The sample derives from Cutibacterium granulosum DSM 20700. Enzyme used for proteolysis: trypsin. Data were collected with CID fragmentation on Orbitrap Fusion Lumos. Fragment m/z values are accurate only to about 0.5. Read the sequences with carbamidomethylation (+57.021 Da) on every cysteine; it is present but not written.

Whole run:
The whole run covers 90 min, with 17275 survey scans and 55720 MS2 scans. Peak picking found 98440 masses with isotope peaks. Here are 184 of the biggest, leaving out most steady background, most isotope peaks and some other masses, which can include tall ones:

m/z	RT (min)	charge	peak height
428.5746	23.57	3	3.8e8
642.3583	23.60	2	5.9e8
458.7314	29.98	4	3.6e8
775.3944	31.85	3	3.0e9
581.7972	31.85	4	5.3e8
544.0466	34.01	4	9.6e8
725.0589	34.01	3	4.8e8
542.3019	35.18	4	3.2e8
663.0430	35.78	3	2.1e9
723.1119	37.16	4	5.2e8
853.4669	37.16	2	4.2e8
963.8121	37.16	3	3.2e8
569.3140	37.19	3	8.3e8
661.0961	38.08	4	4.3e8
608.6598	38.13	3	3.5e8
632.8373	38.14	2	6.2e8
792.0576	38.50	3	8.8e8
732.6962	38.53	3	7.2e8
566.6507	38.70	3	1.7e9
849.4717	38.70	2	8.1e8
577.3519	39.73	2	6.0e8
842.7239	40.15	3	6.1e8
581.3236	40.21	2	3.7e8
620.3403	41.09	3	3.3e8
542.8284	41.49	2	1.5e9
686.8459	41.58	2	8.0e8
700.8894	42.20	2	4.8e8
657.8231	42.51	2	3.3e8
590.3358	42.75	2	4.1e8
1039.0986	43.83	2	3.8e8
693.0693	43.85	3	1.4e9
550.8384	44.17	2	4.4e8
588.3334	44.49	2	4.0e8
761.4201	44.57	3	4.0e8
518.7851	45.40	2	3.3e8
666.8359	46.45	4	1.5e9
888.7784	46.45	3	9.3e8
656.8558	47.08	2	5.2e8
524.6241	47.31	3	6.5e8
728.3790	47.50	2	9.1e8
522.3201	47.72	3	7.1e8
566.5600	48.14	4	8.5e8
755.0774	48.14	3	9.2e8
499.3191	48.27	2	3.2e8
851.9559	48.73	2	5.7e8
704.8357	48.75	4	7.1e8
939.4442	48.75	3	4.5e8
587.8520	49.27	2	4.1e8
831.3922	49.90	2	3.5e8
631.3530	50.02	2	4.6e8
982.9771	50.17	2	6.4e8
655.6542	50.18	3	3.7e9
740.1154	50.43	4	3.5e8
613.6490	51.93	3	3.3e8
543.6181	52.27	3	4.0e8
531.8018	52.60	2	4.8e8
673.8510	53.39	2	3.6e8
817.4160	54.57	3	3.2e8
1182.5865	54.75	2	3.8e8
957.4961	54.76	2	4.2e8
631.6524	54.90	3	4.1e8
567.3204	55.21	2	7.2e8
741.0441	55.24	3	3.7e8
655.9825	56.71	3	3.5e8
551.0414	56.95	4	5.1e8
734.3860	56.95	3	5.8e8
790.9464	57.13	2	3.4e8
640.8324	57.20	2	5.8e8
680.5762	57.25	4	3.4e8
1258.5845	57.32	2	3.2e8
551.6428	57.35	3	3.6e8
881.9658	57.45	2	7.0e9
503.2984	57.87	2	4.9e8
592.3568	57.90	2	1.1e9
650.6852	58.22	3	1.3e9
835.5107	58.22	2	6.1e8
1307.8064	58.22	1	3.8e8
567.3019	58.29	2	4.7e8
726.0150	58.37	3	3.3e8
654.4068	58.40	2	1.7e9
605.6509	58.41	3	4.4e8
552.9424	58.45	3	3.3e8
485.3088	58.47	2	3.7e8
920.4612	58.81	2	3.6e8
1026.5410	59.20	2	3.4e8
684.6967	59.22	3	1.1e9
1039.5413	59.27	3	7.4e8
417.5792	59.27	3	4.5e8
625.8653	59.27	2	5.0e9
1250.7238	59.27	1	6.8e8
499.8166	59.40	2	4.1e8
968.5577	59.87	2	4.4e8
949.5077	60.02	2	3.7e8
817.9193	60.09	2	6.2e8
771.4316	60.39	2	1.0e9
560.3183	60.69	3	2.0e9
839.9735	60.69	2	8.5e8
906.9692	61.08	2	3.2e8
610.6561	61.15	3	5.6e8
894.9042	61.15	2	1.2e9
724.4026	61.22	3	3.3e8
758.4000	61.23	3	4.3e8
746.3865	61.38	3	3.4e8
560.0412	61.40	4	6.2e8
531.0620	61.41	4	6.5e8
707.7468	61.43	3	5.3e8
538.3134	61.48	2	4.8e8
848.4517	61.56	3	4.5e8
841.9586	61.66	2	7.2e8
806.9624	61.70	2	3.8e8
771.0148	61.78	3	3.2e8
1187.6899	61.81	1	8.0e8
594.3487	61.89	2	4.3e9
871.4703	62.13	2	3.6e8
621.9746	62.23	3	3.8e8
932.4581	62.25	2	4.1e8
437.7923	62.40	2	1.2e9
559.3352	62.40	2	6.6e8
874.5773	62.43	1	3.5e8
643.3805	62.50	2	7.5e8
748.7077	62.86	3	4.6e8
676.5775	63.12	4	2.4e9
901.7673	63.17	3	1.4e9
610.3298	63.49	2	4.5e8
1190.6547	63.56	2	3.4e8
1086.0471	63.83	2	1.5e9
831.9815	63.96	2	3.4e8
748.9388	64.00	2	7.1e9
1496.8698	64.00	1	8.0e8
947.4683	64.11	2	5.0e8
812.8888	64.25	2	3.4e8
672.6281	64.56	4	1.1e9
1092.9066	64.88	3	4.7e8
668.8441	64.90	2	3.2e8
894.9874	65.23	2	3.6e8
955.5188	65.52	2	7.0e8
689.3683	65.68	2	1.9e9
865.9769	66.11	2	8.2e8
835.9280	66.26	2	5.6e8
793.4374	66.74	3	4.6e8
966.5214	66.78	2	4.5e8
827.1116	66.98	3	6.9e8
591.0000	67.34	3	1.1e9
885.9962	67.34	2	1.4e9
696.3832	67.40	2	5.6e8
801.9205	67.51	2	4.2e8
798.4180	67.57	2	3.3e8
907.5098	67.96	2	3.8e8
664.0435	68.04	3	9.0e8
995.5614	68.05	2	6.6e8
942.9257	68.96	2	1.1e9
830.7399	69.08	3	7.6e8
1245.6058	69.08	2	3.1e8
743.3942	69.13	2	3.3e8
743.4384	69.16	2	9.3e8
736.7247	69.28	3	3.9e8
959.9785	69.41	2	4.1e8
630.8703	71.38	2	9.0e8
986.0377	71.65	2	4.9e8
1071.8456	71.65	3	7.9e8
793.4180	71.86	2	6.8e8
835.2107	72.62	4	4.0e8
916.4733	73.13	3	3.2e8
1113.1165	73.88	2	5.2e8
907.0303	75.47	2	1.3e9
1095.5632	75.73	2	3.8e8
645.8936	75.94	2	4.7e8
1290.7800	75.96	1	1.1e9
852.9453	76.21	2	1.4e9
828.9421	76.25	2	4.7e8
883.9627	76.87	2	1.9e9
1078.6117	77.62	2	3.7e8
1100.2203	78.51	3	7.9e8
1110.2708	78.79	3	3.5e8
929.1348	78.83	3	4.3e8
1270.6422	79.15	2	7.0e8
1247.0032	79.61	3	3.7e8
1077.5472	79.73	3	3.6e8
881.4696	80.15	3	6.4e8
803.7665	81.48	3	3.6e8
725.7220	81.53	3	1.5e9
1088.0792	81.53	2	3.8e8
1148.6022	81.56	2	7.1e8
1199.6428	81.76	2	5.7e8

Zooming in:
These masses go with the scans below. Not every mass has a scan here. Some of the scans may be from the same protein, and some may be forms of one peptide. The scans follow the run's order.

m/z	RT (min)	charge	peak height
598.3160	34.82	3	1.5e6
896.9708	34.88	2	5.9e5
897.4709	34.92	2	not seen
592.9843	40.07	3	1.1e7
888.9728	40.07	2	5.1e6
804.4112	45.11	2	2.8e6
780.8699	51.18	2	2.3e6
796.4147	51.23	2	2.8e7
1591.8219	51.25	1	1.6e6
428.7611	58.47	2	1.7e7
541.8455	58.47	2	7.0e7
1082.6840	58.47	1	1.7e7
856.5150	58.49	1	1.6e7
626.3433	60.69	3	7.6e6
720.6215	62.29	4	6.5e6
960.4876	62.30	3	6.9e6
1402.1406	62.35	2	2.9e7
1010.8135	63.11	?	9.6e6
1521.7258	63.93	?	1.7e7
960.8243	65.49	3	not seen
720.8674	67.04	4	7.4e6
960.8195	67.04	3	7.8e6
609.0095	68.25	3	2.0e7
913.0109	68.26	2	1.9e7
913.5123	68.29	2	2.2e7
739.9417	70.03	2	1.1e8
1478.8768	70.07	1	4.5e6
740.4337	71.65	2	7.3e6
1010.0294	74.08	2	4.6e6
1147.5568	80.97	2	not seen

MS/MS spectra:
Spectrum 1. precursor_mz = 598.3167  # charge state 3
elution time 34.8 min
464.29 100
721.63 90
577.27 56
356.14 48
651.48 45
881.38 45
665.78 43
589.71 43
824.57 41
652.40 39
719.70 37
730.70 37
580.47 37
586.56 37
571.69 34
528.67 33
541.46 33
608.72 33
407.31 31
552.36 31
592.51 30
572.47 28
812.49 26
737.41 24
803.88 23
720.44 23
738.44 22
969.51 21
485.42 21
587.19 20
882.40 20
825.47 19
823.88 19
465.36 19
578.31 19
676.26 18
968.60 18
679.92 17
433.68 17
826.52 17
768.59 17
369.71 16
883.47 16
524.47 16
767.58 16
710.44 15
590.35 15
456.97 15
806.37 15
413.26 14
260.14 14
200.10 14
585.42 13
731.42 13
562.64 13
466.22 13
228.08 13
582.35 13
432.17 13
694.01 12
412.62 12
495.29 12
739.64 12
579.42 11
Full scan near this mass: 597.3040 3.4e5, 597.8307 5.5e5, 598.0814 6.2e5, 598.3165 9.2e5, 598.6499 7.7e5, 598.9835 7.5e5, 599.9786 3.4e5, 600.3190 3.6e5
Fragment assignments: [(260.14, "y2 +IK"), (407.31, "y3 +M[Oxidation]"), (464.29, "y4 +G"), (577.27, "y5 +I"), (737.41, "y6 +C"), (881.38, "y8 +GS"), (968.60, "y9 +S"), (571.69, "y11++ +SS"), (719.70, "y14++ +PVV"), (356.14, "b4"), (552.36, "b6 +PV"), (651.48, "b7 +V"), (413.26, "b9++ +SS"), (456.97, "b10++ +S"), (969.51, "b11 +G"), (485.42, "b11++"), (608.72, "b13++ +SC"), (665.78, "b14++ +I"), (694.01, "b15++ +G"), (767.58, "b16++ +M[Oxidation]"), (823.88, "b17++ +I"), (528.67, "y10++ or b12++"), (720.44, "b8-H2O or y6-NH3"), (592.51, "prec-H2O+++"), (465.36, "y4 M+1"), (578.31, "y5 M+1"), (882.40, "y8 M+1")]
Candidate sequences:
1) GKGIPVVSSSGSCIGM[Oxidation]IK (0.99)

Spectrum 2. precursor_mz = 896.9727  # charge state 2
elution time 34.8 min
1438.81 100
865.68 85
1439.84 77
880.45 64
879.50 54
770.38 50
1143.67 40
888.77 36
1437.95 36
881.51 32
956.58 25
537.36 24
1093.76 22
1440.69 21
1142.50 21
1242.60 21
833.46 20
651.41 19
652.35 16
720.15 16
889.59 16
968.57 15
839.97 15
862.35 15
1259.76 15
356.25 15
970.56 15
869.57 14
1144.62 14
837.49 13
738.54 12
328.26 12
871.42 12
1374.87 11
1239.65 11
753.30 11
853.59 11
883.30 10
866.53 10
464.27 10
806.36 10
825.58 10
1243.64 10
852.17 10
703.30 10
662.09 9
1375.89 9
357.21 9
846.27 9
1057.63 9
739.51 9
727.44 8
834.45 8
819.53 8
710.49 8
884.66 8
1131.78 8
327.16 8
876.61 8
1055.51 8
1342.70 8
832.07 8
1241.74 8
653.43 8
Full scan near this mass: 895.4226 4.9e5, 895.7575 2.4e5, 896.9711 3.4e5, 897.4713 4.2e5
The same neutral mass as scan 1, in a different charge state and at about the same time. The peaks in common include scan 1's b4, b7, y4 and y9.
Fragment assignments: [(464.27, "y4"), (968.57, "y9"), (1055.51, "y10 +S"), (1142.50, "y11 +S"), (1241.74, "y12 +V"), (1437.95, "y14 +PV"), (356.25, "b4"), (651.41, "b7 +PVV"), (738.54, "b8 +S"), (825.58, "b9 +S"), (328.26, "a4"), (710.49, "a8 or y14-H2O++")]
Candidate sequences:
1) GKGIPVVSSSGSCIGM[Oxidation]IK (0.90)

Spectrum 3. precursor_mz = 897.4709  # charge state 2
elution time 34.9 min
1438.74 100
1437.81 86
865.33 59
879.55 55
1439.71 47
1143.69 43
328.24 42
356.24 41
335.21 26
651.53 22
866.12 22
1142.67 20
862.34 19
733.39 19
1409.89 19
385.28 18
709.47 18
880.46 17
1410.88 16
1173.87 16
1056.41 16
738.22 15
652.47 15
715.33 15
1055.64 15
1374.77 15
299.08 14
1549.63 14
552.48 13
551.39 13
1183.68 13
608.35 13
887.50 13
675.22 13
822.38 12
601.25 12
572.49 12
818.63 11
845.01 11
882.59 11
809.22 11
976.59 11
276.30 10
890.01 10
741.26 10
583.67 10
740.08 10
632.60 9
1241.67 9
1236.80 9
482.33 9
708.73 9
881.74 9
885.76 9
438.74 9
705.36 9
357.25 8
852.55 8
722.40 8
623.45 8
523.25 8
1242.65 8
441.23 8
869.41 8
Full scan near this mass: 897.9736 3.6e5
Fragment assignments: [(881.74, "y8"), (1055.64, "y10 +SS"), (1142.67, "y11 +S"), (1241.67, "y12 +V"), (1437.81, "y14 +PV"), (356.24, "b4"), (552.48, "b6 +PV"), (651.53, "b7 +V"), (328.24, "a4"), (623.45, "a7"), (357.25, "b4 M+1"), (1242.65, "y12 M+1")]
Candidate sequences:
1) GKGIPVVSSSGSCIGM[Oxidation]IK as its M+1 isotope (0.75)

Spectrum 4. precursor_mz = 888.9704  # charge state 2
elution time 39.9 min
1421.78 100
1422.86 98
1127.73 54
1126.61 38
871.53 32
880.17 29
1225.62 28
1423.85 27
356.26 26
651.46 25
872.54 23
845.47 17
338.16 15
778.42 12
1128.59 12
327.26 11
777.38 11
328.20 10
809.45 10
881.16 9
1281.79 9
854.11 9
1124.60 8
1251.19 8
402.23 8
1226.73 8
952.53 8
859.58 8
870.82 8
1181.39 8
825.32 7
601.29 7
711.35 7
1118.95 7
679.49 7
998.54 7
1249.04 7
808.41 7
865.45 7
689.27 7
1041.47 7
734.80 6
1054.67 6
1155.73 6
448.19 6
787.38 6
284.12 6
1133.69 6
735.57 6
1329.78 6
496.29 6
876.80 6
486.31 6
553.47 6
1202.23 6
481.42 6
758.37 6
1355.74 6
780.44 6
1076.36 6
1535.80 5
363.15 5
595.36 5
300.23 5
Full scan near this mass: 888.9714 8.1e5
Relative to scan 1, the neutral mass is about 16.00 Da lighter. Shared peaks include that scan's b4 and b7. Shifted by that mass, divided by the ion's charge: that scan's y8 to 865.45, y9 to 952.53, y14++ to 711.35.
Fragment assignments: [(808.41, "y7"), (865.45, "y8 +G"), (952.53, "y9 +S"), (1126.61, "y11 +SS"), (1225.62, "y12 +V"), (1421.78, "y14 +PV"), (711.35, "y14++"), (356.26, "b4"), (651.46, "b7 +PVV"), (1329.78, "b14"), (338.16, "b4-H2O"), (880.17, "prec-H2O++"), (1226.73, "y12 M+1"), (1422.86, "y14 M+1")]
Candidate sequences:
1) GKGIPVVSSSGSCIGMIK (0.90)

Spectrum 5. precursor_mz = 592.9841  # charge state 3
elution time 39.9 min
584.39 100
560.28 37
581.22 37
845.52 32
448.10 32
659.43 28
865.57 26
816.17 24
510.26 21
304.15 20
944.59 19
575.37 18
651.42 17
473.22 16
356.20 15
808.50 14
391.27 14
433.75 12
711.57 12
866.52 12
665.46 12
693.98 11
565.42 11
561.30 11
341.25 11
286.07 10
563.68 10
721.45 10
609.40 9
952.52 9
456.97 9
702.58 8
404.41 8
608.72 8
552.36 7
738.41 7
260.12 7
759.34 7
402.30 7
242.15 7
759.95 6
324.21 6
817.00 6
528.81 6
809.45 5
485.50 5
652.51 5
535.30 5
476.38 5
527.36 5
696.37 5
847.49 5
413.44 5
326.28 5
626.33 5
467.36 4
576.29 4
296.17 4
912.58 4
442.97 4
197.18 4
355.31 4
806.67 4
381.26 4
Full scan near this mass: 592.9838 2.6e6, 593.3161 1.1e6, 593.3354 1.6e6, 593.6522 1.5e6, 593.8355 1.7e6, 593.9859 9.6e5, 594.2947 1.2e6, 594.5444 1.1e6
Same neutral mass as scan 4, at another charge and at about the same time. The peaks in common include scan 4's b4, b7, y7, y8, y9 and y14++.
Fragment assignments: [(260.12, "y2 +IK"), (391.27, "y3 +M"), (561.30, "y5 +IG"), (808.50, "y7 +SC"), (865.57, "y8 +G"), (952.52, "y9 +S"), (563.68, "y11++ +SS"), (711.57, "y14++ +PVV"), (356.20, "b4"), (552.36, "b6 +PV"), (651.42, "b7 +V"), (326.28, "b7++"), (738.41, "b8 +S"), (413.44, "b9++ +S"), (912.58, "b10 +S"), (456.97, "b10++"), (485.50, "b11++ +G"), (528.81, "b12++ +S"), (608.72, "b13++ +C"), (665.46, "b14++ +I"), (693.98, "b15++ +G"), (816.17, "b17++ +MI"), (242.15, "y2-H2O"), (847.49, "y8-H2O"), (702.58, "y14-H2O++"), (535.30, "b6-NH3"), (448.10, "y4 or b10-H2O++"), (721.45, "y6 or b8-NH3"), (652.51, "b7 M+1"), (809.45, "y7 M+1"), (866.52, "y8 M+1")]
Candidate sequences:
1) GKGIPVVSSSGSCIGMIK (0.99)

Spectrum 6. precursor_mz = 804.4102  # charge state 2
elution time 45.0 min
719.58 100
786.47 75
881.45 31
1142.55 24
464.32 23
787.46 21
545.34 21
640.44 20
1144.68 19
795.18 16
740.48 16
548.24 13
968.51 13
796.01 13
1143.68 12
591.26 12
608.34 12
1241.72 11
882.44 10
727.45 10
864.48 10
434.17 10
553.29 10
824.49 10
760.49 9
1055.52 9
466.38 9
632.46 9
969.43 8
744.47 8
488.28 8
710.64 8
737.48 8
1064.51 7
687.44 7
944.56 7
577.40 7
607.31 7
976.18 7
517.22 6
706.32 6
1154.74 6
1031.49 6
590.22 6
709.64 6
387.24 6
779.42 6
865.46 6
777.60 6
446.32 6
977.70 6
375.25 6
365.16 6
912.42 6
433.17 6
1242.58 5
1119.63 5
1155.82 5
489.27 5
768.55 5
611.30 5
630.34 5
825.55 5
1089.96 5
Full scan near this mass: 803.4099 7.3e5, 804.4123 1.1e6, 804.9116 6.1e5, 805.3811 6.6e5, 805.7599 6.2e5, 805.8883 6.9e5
Compared with scan 1, this peptide measures about 185.12 Da lighter. Shared peaks include that scan's y4, y5, y6, y8, y9 and y14++. Moved by the same mass: scan 1's b7 to 466.38 (b5 here).
Fragment assignments: [(464.32, "y4"), (577.40, "y5 +I"), (737.48, "y6 +C"), (824.49, "y7 +S"), (881.45, "y8 +G"), (968.51, "y9 +S"), (1055.52, "y10 +S"), (1142.55, "y11 +S"), (1241.72, "y12 +V"), (719.58, "y14++ +PV"), (466.38, "b5"), (553.29, "b6 +S"), (640.44, "b7 +S"), (727.45, "b8 +S"), (1031.49, "b11 +GSC"), (1144.68, "b12 +I"), (446.32, "y4-H2O"), (864.48, "y8-NH3"), (825.55, "y7 M+1"), (865.46, "y8-NH3 M+1"), (882.44, "y8 M+1"), (969.43, "y9 M+1"), (1143.68, "y11 M+1"), (1242.58, "y12 M+1")]
Candidate sequences:
1) GIPVVSSSGSCIGM[Oxidation]IK (0.99)

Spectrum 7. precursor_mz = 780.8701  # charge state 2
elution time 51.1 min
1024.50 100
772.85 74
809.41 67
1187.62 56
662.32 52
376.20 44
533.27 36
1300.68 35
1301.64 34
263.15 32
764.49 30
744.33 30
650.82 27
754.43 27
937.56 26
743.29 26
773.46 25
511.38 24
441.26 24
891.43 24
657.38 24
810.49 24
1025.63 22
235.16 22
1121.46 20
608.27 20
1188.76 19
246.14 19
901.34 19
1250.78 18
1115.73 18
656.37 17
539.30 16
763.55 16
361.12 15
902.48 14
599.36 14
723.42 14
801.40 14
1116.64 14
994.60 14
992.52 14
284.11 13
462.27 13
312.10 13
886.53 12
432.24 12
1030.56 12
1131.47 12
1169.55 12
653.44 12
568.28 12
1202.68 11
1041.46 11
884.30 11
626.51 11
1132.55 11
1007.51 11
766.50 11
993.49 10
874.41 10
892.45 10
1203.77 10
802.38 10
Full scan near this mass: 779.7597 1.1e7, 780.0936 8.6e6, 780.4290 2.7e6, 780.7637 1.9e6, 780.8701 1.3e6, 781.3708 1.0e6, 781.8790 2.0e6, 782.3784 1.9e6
Fragment assignments: [(462.27, "y4"), (599.36, "y5 +H"), (656.37, "y6 +G"), (743.29, "y7 +S"), (312.10, "b3 +[Acetyl]-GVI"), (441.26, "b4 +E"), (653.44, "b6-H2O"), (284.11, "a3"), (772.85, "prec-NH3++")]
Candidate sequences:
1) [Acetyl]-GVIEETFSGHEASR (0.90)

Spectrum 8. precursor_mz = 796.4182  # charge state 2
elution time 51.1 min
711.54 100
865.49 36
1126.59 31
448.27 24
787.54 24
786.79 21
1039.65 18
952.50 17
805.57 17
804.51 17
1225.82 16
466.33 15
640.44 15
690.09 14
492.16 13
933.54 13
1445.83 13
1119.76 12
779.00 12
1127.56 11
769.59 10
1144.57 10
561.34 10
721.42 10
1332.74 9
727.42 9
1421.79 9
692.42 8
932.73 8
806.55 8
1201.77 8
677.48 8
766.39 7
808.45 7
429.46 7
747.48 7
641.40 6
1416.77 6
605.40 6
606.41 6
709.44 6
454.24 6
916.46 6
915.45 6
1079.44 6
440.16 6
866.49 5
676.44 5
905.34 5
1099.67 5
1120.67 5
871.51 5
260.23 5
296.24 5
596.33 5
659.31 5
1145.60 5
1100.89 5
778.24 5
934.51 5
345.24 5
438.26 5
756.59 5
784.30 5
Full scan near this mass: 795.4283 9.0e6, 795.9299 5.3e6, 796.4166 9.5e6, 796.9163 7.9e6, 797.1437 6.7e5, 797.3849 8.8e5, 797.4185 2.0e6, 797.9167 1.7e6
Against scan 6, the neutral mass is about 15.98 Da lighter. The peaks in common include scan 6's b5, b7, b8 and b12. Shifted by that mass: that scan's y5 to 561.34, y6 to 721.42, y7 to 808.45, y8 to 865.49, y9 to 952.50.
Fragment assignments: [(260.23, "y2 +IK"), (561.34, "y5 +IGM"), (721.42, "y6 +C"), (808.45, "y7 +S"), (865.49, "y8 +G"), (952.50, "y9 +S"), (1039.65, "y10 +S"), (1126.59, "y11 +S"), (1225.82, "y12 +V"), (1421.79, "y14 +PV"), (711.54, "y14++"), (466.33, "b5"), (640.44, "b7 +SS"), (727.42, "b8 +S"), (784.30, "b9 +G"), (871.51, "b10 +S"), (1144.57, "b12 +CI"), (1201.77, "b13 +G"), (1332.74, "b14 +M"), (1445.83, "b15 +I"), (709.44, "b8-H2O"), (766.39, "b9-H2O"), (438.26, "a5"), (448.27, "y4 or b5-H2O"), (787.54, "prec-H2O++"), (641.40, "b7 M+1"), (866.49, "y8 M+1"), (1127.56, "y11 M+1"), (1145.60, "b12 M+1")]
Candidate sequences:
1) GIPVVSSSGSCIGMIK (0.99)

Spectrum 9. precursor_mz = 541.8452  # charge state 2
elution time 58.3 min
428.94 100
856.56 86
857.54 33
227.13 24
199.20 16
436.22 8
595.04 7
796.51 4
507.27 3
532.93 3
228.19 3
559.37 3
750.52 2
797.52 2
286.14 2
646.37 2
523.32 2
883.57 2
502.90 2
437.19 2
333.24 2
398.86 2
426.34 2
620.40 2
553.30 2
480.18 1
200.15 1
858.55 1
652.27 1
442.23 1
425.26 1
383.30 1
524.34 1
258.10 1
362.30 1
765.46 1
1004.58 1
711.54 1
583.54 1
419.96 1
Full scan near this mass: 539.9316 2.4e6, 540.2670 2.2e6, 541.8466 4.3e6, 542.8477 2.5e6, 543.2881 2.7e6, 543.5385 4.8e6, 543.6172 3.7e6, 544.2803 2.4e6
Fragment assignments: [(646.37, "y6"), (856.56, "y8 +PL"), (428.94, "y8++"), (227.13, "b2 +LI"), (750.52, "b7"), (199.20, "a2"), (532.93, "prec-H2O++"), (857.54, "y8 M+1")]
Candidate sequences:
1) LIPLTVLEGK (0.90)

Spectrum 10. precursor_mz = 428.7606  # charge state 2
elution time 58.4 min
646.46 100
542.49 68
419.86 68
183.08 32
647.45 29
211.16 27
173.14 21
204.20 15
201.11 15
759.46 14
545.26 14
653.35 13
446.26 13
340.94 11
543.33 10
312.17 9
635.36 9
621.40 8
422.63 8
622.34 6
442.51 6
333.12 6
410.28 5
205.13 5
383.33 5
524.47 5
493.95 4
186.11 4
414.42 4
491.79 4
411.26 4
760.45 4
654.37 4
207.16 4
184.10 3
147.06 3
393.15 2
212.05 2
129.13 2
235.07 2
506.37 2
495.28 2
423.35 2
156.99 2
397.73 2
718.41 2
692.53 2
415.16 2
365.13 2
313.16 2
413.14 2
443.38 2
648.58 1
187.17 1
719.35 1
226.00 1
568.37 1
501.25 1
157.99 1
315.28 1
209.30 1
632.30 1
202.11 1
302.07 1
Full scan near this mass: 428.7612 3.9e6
Fragment assignments: [(147.06, "y1 +K"), (204.20, "y2 +G"), (333.12, "y3 +E"), (446.26, "y4 +L"), (545.26, "y5 +V"), (646.46, "y6 +T"), (759.46, "y7 +L"), (211.16, "b2 +PL"), (312.17, "b3 +T"), (411.26, "b4 +V"), (524.47, "b5 +L"), (653.35, "b6 +E"), (129.13, "y1-H2O"), (186.11, "y2-H2O"), (393.15, "b4-H2O"), (506.37, "b5-H2O"), (635.36, "b6-H2O"), (183.08, "a2"), (383.33, "a4"), (419.86, "prec-H2O++"), (647.45, "y6 M+1"), (654.37, "b6 M+1"), (760.45, "y7 M+1")]
Candidate sequences:
1) PLTVLEGK (0.99)

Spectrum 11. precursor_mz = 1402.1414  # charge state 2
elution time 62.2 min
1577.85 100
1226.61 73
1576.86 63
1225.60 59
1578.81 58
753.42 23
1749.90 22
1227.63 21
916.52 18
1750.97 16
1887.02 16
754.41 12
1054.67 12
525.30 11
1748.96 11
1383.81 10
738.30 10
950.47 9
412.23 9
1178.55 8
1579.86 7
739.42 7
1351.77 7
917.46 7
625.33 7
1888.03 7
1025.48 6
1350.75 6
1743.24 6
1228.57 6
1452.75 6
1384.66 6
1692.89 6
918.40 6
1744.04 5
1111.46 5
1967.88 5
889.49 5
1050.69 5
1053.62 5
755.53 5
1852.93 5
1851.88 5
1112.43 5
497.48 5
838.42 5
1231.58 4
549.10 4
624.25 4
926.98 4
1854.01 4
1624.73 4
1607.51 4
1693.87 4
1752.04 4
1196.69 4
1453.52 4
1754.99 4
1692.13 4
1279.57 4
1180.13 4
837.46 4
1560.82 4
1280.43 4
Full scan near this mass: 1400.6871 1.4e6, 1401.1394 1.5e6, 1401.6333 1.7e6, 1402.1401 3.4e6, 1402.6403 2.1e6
Fragment assignments: none made
Candidate sequences: no peptide assigned

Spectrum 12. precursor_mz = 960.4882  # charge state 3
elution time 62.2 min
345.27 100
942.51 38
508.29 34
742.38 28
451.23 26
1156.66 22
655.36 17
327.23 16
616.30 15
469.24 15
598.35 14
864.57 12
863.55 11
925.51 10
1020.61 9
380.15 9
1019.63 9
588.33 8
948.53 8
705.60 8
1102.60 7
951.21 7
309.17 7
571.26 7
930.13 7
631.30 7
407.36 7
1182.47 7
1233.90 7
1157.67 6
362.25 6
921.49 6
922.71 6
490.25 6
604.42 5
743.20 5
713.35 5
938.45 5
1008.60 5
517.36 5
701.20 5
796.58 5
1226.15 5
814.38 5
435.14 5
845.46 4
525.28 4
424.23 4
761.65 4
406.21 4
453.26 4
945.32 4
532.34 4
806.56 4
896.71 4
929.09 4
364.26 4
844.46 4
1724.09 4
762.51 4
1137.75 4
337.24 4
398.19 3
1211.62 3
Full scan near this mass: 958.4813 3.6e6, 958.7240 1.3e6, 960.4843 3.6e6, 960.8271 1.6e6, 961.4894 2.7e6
Fragment assignments: [(631.30, "y5"), (380.15, "y6++ +Q"), (1156.66, "y9 +PYH"), (1233.90, "y21++"), (844.46, "b8"), (1182.47, "b11 +LKP"), (1724.09, "b16"), (742.38, "y6-NH3"), (743.20, "y6-NH3 M+1"), (1157.67, "y9 M+1")]
Candidate sequences:
1) NGEIDLSDLKPLDLTVPYHQPCQVK (0.90)

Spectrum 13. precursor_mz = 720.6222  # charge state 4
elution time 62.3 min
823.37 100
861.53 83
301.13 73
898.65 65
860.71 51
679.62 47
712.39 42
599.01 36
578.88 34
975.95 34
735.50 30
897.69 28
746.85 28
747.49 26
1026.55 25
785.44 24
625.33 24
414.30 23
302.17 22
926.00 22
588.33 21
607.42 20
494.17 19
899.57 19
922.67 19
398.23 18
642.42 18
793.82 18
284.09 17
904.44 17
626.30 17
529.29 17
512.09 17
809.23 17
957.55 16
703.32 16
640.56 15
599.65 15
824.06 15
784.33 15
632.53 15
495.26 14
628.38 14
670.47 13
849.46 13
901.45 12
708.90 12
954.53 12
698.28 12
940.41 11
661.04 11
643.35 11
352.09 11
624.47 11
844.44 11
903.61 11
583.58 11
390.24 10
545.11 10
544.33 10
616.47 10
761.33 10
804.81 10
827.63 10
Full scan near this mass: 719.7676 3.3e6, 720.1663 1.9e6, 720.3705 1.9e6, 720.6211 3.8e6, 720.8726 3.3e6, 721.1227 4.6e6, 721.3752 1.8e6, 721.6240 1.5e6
Fragment assignments: [(578.88, "y9++"), (735.50, "y12++ +LTV"), (849.46, "y14++ +LD"), (599.01, "y15+++ +P"), (679.62, "y17+++ +LK"), (860.71, "y22+++"), (301.13, "b3 +NGE"), (414.30, "b4 +I"), (529.29, "b5 +D"), (642.42, "b6 +L"), (844.44, "b8 +SD"), (957.55, "b9 +L"), (284.09, "b3-NH3"), (625.33, "b6-NH3"), (940.41, "b9-NH3")]
Candidate sequences:
1) NGEIDLSDLKPLDLTVPYHQPCQVK (0.99)

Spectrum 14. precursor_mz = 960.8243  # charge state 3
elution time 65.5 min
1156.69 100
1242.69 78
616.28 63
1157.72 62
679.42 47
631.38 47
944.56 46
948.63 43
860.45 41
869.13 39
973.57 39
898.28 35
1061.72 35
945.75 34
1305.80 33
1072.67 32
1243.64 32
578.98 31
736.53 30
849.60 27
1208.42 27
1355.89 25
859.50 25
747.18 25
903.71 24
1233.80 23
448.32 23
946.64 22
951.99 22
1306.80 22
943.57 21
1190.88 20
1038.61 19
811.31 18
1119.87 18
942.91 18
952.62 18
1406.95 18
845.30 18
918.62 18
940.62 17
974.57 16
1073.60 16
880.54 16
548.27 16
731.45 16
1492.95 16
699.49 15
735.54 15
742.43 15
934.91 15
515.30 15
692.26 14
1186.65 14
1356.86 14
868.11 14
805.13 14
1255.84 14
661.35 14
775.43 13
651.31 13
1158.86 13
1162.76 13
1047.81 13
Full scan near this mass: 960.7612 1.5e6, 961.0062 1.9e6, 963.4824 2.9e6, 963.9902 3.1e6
Relative to scan 13, the neutral mass is about 0.99 Da heavier. Shared peaks include that scan's y9++, y12++, y14++ and y22+++.
Fragment assignments: [(631.38, "y5"), (1156.69, "y9"), (578.98, "y9++"), (1255.84, "y10 +V"), (735.54, "y12++ +LT"), (849.60, "y14++ +LD"), (898.28, "y15++ +P"), (1119.87, "y19++"), (1233.80, "y21++ +DL"), (860.45, "y22+++ +I"), (903.71, "y23+++ +E"), (845.30, "b8"), (1061.72, "b19++"), (742.43, "y6-NH3"), (1157.72, "y9 M+1")]
Candidate sequences:
1) N[Deamidated]GEIDLSDLKPLDLTVPYHQPCQVK (0.90)

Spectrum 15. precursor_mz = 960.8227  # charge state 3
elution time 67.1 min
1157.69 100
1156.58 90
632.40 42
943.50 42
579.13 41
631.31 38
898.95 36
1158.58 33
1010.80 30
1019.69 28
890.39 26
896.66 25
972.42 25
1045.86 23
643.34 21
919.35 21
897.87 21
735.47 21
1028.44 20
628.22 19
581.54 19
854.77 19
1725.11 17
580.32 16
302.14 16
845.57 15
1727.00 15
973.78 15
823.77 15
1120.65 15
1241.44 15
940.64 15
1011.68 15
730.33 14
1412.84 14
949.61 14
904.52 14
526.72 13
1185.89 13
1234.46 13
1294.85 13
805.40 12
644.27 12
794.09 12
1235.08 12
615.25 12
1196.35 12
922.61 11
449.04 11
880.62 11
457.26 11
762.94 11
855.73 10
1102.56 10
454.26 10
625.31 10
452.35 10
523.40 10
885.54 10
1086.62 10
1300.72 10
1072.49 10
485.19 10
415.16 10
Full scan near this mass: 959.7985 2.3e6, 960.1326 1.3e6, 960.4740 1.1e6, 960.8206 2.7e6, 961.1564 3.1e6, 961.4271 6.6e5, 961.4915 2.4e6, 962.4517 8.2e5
The same precursor as scan 14, but 2 min later. The peaks in common include that scan's y5, y9, y9++ and y12++.
Fragment assignments: [(631.31, "y5"), (449.04, "y7++ +HQ"), (1156.58, "y9 +PY"), (579.13, "y9++"), (735.47, "y12++ +LTV"), (922.61, "y24+++"), (302.14, "b3 +N[Deamidated]GE"), (415.16, "b4 +I"), (643.34, "b6 +DL"), (730.33, "b7 +S"), (1086.62, "b10 +DLK"), (762.94, "b14++"), (625.31, "b6-H2O"), (644.27, "b6 M+1")]
Candidate sequences:
1) N[Deamidated]GEIDLSDLKPLDLTVPYHQPCQVK (0.98)

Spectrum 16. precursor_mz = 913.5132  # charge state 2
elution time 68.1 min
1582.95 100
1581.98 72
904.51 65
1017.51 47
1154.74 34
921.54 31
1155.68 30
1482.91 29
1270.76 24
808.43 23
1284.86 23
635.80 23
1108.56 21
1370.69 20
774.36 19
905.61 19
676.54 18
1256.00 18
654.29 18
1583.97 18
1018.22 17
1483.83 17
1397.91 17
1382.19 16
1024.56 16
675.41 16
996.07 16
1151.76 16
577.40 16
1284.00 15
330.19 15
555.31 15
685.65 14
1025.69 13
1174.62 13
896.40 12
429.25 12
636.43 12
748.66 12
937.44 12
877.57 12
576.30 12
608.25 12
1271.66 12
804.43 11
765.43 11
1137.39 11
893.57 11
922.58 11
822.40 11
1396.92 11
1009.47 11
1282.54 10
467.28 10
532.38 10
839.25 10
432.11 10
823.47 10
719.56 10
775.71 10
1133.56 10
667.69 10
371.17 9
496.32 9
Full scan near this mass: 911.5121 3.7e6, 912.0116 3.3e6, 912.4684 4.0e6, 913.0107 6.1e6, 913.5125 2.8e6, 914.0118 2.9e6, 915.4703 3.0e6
Fragment assignments: [(555.31, "y5"), (1017.51, "y9"), (1154.74, "y10 +H"), (1284.00, "y11 +E"), (1396.92, "y12 +L"), (748.66, "y13++ +V"), (330.19, "b3 +SIE"), (429.25, "b4 +V"), (808.43, "b7 +LEH"), (921.54, "b8 +L"), (1270.76, "b11 +GYE"), (1482.91, "b13 +VL"), (1581.98, "b14 +V"), (922.58, "b8 M+1"), (1155.68, "y10 M+1"), (1271.66, "b11 M+1"), (1483.83, "b13 M+1")]
Candidate sequences:
1) SIEVLEHLGYEVLVPK as its M+1 isotope (0.99)

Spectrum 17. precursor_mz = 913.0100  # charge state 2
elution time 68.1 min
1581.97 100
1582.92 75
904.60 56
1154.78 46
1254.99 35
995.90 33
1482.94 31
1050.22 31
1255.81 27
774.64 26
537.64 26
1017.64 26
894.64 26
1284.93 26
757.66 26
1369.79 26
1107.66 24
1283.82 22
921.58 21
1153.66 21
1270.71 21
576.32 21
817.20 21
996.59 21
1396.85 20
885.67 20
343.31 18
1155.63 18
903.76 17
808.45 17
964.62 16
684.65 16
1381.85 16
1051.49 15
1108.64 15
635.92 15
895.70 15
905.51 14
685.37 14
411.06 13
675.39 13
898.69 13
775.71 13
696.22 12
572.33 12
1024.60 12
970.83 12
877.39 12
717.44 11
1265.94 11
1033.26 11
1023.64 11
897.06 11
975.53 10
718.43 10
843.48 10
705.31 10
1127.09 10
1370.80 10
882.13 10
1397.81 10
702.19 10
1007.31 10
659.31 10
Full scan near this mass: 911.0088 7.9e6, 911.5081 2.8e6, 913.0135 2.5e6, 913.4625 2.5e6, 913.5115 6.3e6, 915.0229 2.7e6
Fragment assignments: [(343.31, "y3 +VPK"), (684.65, "y6 +EVL"), (904.60, "y8 +GY"), (1017.64, "y9 +L"), (1154.78, "y10 +H"), (1283.82, "y11 +E"), (1396.85, "y12 +L"), (808.45, "b7"), (921.58, "b8 +L"), (1270.71, "b11 +GYE"), (635.92, "b11++"), (1369.79, "b12 +V"), (1482.94, "b13 +L"), (1581.97, "b14 +V"), (905.51, "y8 M+1"), (1155.63, "y10 M+1"), (1370.80, "b12 M+1"), (1397.81, "y12 M+1"), (1582.92, "b14 M+1")]
Candidate sequences:
1) SIEVLEHLGYEVLVPK (0.99)

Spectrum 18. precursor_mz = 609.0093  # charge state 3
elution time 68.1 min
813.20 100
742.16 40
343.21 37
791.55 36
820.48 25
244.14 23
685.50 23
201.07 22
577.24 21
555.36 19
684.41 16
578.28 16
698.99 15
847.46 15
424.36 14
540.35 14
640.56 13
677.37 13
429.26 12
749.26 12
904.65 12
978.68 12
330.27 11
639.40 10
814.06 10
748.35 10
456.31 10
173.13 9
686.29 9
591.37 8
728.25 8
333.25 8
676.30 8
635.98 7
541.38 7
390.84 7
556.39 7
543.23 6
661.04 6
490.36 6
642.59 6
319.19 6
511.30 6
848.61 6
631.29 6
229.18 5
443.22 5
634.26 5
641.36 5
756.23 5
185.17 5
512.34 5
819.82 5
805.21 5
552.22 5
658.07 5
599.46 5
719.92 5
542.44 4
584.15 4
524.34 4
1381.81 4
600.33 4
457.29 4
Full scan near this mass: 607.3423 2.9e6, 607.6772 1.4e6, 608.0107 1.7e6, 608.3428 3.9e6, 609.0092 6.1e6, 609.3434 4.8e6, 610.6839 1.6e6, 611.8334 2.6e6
Same neutral mass as scan 17, in a different charge state and at about the same time. Shared peaks include scan 17's b11++, y3 and y6.
Fragment assignments: [(244.14, "y2 +PK"), (343.21, "y3 +V"), (456.31, "y4 +L"), (555.36, "y5 +V"), (684.41, "y6 +E"), (847.46, "y7 +Y"), (424.36, "y7++"), (642.59, "y11++"), (698.99, "y12++ +L"), (748.35, "y13++ +V"), (813.20, "y14++ +E"), (201.07, "b2 +SI"), (330.27, "b3 +E"), (429.26, "b4 +V"), (635.98, "b11++"), (685.50, "b12++ +V"), (742.16, "b13++ +L"), (791.55, "b14++ +V"), (524.34, "b5-H2O"), (676.30, "b12-H2O++"), (173.13, "a2"), (457.29, "y4 M+1"), (556.39, "y5 M+1"), (848.61, "y7 M+1")]
Candidate sequences:
1) SIEVLEHLGYEVLVPK (0.99)

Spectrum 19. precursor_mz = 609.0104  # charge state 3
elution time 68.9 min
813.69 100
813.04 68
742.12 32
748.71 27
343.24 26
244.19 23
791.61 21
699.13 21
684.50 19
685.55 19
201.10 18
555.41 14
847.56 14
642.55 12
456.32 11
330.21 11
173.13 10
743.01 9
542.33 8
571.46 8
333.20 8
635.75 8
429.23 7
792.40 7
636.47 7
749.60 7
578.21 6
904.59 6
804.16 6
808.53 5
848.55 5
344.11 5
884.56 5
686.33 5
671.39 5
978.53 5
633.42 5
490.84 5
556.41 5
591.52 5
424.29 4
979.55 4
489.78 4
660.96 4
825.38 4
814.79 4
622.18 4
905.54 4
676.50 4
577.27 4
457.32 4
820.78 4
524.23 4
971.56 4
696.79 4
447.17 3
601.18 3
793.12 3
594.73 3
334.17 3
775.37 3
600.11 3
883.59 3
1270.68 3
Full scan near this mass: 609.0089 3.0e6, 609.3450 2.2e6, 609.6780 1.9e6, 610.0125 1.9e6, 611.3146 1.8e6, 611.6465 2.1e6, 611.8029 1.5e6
The same precursor as scan 18. Recurring here: scan 18's y5, y6, y7, y7++, y11++, y12++, y13++ and y14++.
Fragment assignments: [(244.19, "y2 +PK"), (343.24, "y3 +V"), (456.32, "y4 +L"), (555.41, "y5 +V"), (684.50, "y6 +E"), (847.56, "y7 +Y"), (424.29, "y7++"), (904.59, "y8 +G"), (642.55, "y11++ +EHL"), (699.13, "y12++ +L"), (748.71, "y13++ +V"), (813.04, "y14++ +E"), (201.10, "b2 +SI"), (330.21, "b3 +E"), (429.23, "b4 +V"), (542.33, "b5 +L"), (671.39, "b6 +E"), (808.53, "b7 +H"), (978.53, "b9 +LG"), (489.78, "b9++"), (571.46, "b10++ +Y"), (1270.68, "b11 +E"), (635.75, "b11++"), (742.12, "b13++ +VL"), (791.61, "b14++ +V"), (524.23, "b5-H2O"), (173.13, "a2"), (457.32, "y4 M+1"), (556.41, "y5 M+1"), (848.55, "y7 M+1"), (905.54, "y8 M+1")]
Candidate sequences:
1) SIEVLEHLGYEVLVPK (0.99)

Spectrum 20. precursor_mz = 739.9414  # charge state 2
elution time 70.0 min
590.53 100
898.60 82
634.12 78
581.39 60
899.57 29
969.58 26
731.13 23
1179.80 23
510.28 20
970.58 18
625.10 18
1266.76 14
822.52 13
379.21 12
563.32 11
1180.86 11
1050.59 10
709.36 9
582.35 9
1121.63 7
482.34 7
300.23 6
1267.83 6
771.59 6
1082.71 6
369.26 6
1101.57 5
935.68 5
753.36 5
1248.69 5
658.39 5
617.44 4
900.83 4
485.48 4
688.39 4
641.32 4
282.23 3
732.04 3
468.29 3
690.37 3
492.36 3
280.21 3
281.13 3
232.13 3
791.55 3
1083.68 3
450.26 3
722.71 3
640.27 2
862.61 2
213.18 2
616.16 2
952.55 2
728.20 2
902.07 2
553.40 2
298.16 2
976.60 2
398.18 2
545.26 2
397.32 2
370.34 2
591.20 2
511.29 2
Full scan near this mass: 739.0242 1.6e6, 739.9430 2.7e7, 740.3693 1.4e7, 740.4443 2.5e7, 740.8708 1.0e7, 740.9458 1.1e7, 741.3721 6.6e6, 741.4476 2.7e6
Fragment assignments: [(617.44, "y5"), (688.39, "y6 +A"), (898.60, "y8 +PL"), (969.58, "y9 +A"), (1082.71, "y10 +I"), (1179.80, "y11 +P"), (590.53, "y11++"), (1266.76, "y12 +S"), (634.12, "y12++"), (213.18, "b2 +VL"), (397.32, "b4 +SP"), (510.28, "b5 +I"), (581.39, "b6 +A"), (791.55, "b8 +PL"), (862.61, "b9 +A"), (976.60, "b10 +N"), (952.55, "y9-NH3"), (1248.69, "y12-H2O"), (625.10, "y12-H2O++"), (282.23, "b3-H2O"), (379.21, "b4-H2O"), (492.36, "b5-H2O"), (563.32, "b6-H2O"), (369.26, "a4"), (482.34, "a5"), (553.40, "a6"), (731.13, "prec-H2O++"), (511.29, "b5 M+1"), (582.35, "b6 M+1"), (899.57, "y8 M+1"), (970.58, "y9 M+1"), (1083.68, "y10 M+1"), (1180.86, "y11 M+1"), (1267.83, "y12 M+1")]
Candidate sequences:
1) VLSPIAPLANWGLK (0.99)

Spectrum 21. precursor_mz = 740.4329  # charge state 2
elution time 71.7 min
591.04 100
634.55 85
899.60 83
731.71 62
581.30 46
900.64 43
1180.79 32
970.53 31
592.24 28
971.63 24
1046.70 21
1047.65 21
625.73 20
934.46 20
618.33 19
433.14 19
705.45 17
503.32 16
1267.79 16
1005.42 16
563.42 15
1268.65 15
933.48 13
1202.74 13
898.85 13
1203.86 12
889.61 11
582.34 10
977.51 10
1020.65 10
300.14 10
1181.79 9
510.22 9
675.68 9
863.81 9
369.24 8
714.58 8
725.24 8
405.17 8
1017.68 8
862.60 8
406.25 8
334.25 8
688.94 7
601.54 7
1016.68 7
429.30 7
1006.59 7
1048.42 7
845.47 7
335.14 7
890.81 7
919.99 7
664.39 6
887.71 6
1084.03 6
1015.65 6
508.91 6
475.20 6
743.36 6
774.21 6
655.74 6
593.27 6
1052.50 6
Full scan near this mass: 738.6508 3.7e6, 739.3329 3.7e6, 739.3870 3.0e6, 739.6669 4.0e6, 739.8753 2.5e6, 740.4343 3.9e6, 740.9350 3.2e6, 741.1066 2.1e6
Relative to scan 20, this peptide measures about 0.98 Da heavier. Shared peaks include that scan's b5, b6, b9 and y12++.
Fragment assignments: [(503.32, "y4"), (618.33, "y5 +N[Deamidated]"), (899.60, "y8 +PLA"), (970.53, "y9 +A"), (1180.79, "y11 +PI"), (591.04, "y11++"), (1267.79, "y12 +S"), (634.55, "y12++"), (300.14, "b3 +VLS"), (510.22, "b5 +PI"), (581.30, "b6 +A"), (862.60, "b9 +PLA"), (977.51, "b10 +N[Deamidated]"), (563.42, "b6-H2O"), (1202.74, "b12-H2O"), (369.24, "a4"), (731.71, "prec-H2O++"), (582.34, "b6 M+1"), (900.64, "y8 M+1"), (971.63, "y9 M+1"), (1181.79, "y11 M+1"), (1203.86, "b12-H2O M+1"), (1268.65, "y12 M+1")]
Candidate sequences:
1) VLSPIAPLAN[Deamidated]WGLK (0.99)

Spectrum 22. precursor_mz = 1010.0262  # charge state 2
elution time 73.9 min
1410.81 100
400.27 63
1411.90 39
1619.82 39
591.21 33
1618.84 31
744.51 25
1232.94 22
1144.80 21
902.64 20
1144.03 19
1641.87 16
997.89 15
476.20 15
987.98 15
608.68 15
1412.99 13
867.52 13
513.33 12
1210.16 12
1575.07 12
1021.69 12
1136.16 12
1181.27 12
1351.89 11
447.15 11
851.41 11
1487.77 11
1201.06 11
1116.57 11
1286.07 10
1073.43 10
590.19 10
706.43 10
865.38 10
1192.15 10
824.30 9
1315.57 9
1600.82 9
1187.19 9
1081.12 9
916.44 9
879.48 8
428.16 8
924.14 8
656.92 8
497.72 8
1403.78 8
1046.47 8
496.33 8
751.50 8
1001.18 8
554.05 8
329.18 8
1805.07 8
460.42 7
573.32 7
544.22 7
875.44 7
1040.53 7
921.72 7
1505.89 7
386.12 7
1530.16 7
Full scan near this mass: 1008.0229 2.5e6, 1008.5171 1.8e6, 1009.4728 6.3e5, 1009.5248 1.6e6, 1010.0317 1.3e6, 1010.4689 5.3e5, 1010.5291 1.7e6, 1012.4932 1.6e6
Fragment assignments: [(400.27, "y4"), (513.33, "y5 +I"), (902.64, "y8 +M[Oxidation]EL"), (1410.81, "y13"), (875.44, "b9"), (1116.57, "b11 +QL"), (1505.89, "b14 +M[Oxidation]EL"), (1618.84, "b15 +I"), (496.33, "y5-NH3"), (386.12, "b4-H2O"), (590.19, "b6-H2O"), (591.21, "b6-NH3"), (1487.77, "b14-H2O"), (1600.82, "b15-H2O"), (1411.90, "y13 M+1")]
Candidate sequences:
1) SQGMGFPAVQLM[Oxidation]ELIPGVK as its M+1 isotope (0.85)

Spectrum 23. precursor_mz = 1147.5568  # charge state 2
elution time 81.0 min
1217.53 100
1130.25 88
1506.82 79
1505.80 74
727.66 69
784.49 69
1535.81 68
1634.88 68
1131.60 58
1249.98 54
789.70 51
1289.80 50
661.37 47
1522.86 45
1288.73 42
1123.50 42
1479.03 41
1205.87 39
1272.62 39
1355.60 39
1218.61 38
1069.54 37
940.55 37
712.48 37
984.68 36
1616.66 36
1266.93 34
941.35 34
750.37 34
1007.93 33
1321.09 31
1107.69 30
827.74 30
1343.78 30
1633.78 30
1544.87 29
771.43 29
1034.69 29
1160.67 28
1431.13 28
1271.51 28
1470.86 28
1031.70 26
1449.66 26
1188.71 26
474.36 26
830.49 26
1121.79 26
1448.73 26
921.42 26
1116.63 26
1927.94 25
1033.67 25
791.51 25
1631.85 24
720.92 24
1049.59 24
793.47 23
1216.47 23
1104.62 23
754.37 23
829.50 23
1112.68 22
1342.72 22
Fragment assignments: [(793.47, "y7"), (940.55, "y8 +F"), (1160.67, "y10 +GY"), (1217.53, "y11 +G"), (1288.73, "y12 +A"), (1448.73, "y13 +C"), (1505.80, "y14 +G"), (1633.78, "y15 +Q"), (1927.94, "y17 +FF"), (661.37, "b6"), (789.70, "b7 +Q"), (771.43, "b7-H2O"), (829.50, "b8-NH3"), (1116.63, "b11-H2O"), (1049.59, "a10"), (1218.61, "y11 M+1"), (1449.66, "y13 M+1"), (1506.82, "y14 M+1")]
Candidate sequences:
1) GPVIFFQGCAGGYFETETSVK (0.90)

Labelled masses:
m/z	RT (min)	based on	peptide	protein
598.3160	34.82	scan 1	GKGIPVVSSSGSCIGM[Oxidation]IK	Glycerol-3-phosphate dehydrogenase (A0A9X5LT61)
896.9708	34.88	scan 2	GKGIPVVSSSGSCIGM[Oxidation]IK	Glycerol-3-phosphate dehydrogenase (A0A9X5LT61)
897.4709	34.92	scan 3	GKGIPVVSSSGSCIGM[Oxidation]IK as its M+1 isotope (uncertain)	Glycerol-3-phosphate dehydrogenase (A0A9X5LT61), if the peptide is right
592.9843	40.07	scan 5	GKGIPVVSSSGSCIGMIK	Glycerol-3-phosphate dehydrogenase (A0A9X5LT61)
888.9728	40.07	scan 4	GKGIPVVSSSGSCIGMIK	Glycerol-3-phosphate dehydrogenase (A0A9X5LT61)
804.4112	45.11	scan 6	GIPVVSSSGSCIGM[Oxidation]IK	Glycerol-3-phosphate dehydrogenase (A0A9X5LT61)
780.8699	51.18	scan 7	[Acetyl]-GVIEETFSGHEASR	Glycerol-3-phosphate dehydrogenase (A0A9X5LT61)
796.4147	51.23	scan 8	GIPVVSSSGSCIGMIK	Glycerol-3-phosphate dehydrogenase (A0A9X5LT61)
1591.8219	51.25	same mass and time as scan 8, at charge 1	GIPVVSSSGSCIGMIK	Glycerol-3-phosphate dehydrogenase (A0A9X5LT61)
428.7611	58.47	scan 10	PLTVLEGK	Glycerol-3-phosphate dehydrogenase (A0A9X5LT61)
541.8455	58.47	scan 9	LIPLTVLEGK	Glycerol-3-phosphate dehydrogenase (A0A9X5LT61)
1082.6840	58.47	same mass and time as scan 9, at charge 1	LIPLTVLEGK	Glycerol-3-phosphate dehydrogenase (A0A9X5LT61)
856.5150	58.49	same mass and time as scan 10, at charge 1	PLTVLEGK	Glycerol-3-phosphate dehydrogenase (A0A9X5LT61)
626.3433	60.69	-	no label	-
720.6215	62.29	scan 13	NGEIDLSDLKPLDLTVPYHQPCQVK	Glycerol-3-phosphate dehydrogenase (A0A9X5LT61)
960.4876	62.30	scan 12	NGEIDLSDLKPLDLTVPYHQPCQVK	Glycerol-3-phosphate dehydrogenase (A0A9X5LT61)
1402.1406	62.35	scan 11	no label	-
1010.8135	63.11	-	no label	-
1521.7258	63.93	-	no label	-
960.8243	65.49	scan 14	N[Deamidated]GEIDLSDLKPLDLTVPYHQPCQVK	Glycerol-3-phosphate dehydrogenase (A0A9X5LT61)
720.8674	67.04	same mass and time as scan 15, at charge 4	N[Deamidated]GEIDLSDLKPLDLTVPYHQPCQVK	Glycerol-3-phosphate dehydrogenase (A0A9X5LT61)
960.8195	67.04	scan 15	N[Deamidated]GEIDLSDLKPLDLTVPYHQPCQVK	Glycerol-3-phosphate dehydrogenase (A0A9X5LT61)
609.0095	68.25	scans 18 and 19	SIEVLEHLGYEVLVPK	Glycerol-3-phosphate dehydrogenase (A0A9X5LT61)
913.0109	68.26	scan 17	SIEVLEHLGYEVLVPK	Glycerol-3-phosphate dehydrogenase (A0A9X5LT61)
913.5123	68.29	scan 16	SIEVLEHLGYEVLVPK as its M+1 isotope	Glycerol-3-phosphate dehydrogenase (A0A9X5LT61)
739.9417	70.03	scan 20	VLSPIAPLANWGLK	Glycerol-3-phosphate dehydrogenase (A0A9X5LT61)
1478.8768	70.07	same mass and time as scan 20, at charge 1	VLSPIAPLANWGLK	Glycerol-3-phosphate dehydrogenase (A0A9X5LT61)
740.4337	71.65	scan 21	VLSPIAPLAN[Deamidated]WGLK	Glycerol-3-phosphate dehydrogenase (A0A9X5LT61)
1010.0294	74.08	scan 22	SQGMGFPAVQLM[Oxidation]ELIPGVK as its M+1 isotope	Glycerol-3-phosphate dehydrogenase (A0A9X5LT61)
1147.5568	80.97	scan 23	GPVIFFQGCAGGYFETETSVK	Glycerol-3-phosphate dehydrogenase (A0A9X5LT61)

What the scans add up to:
- Scans 1, 2, 4, 5, 6, 7, 8, 9, 10, 12, 13, 14, 15, 16, 17, 18, 19, 20, 21, 22 and 23: 10 peptides of Glycerol-3-phosphate dehydrogenase (L860_07090, A0A9X5LT61). These scans cover residues 2-15, 105-128, 172-208, 240-257 and 291-334 of its 416 residues. Scan 3 may belong here too.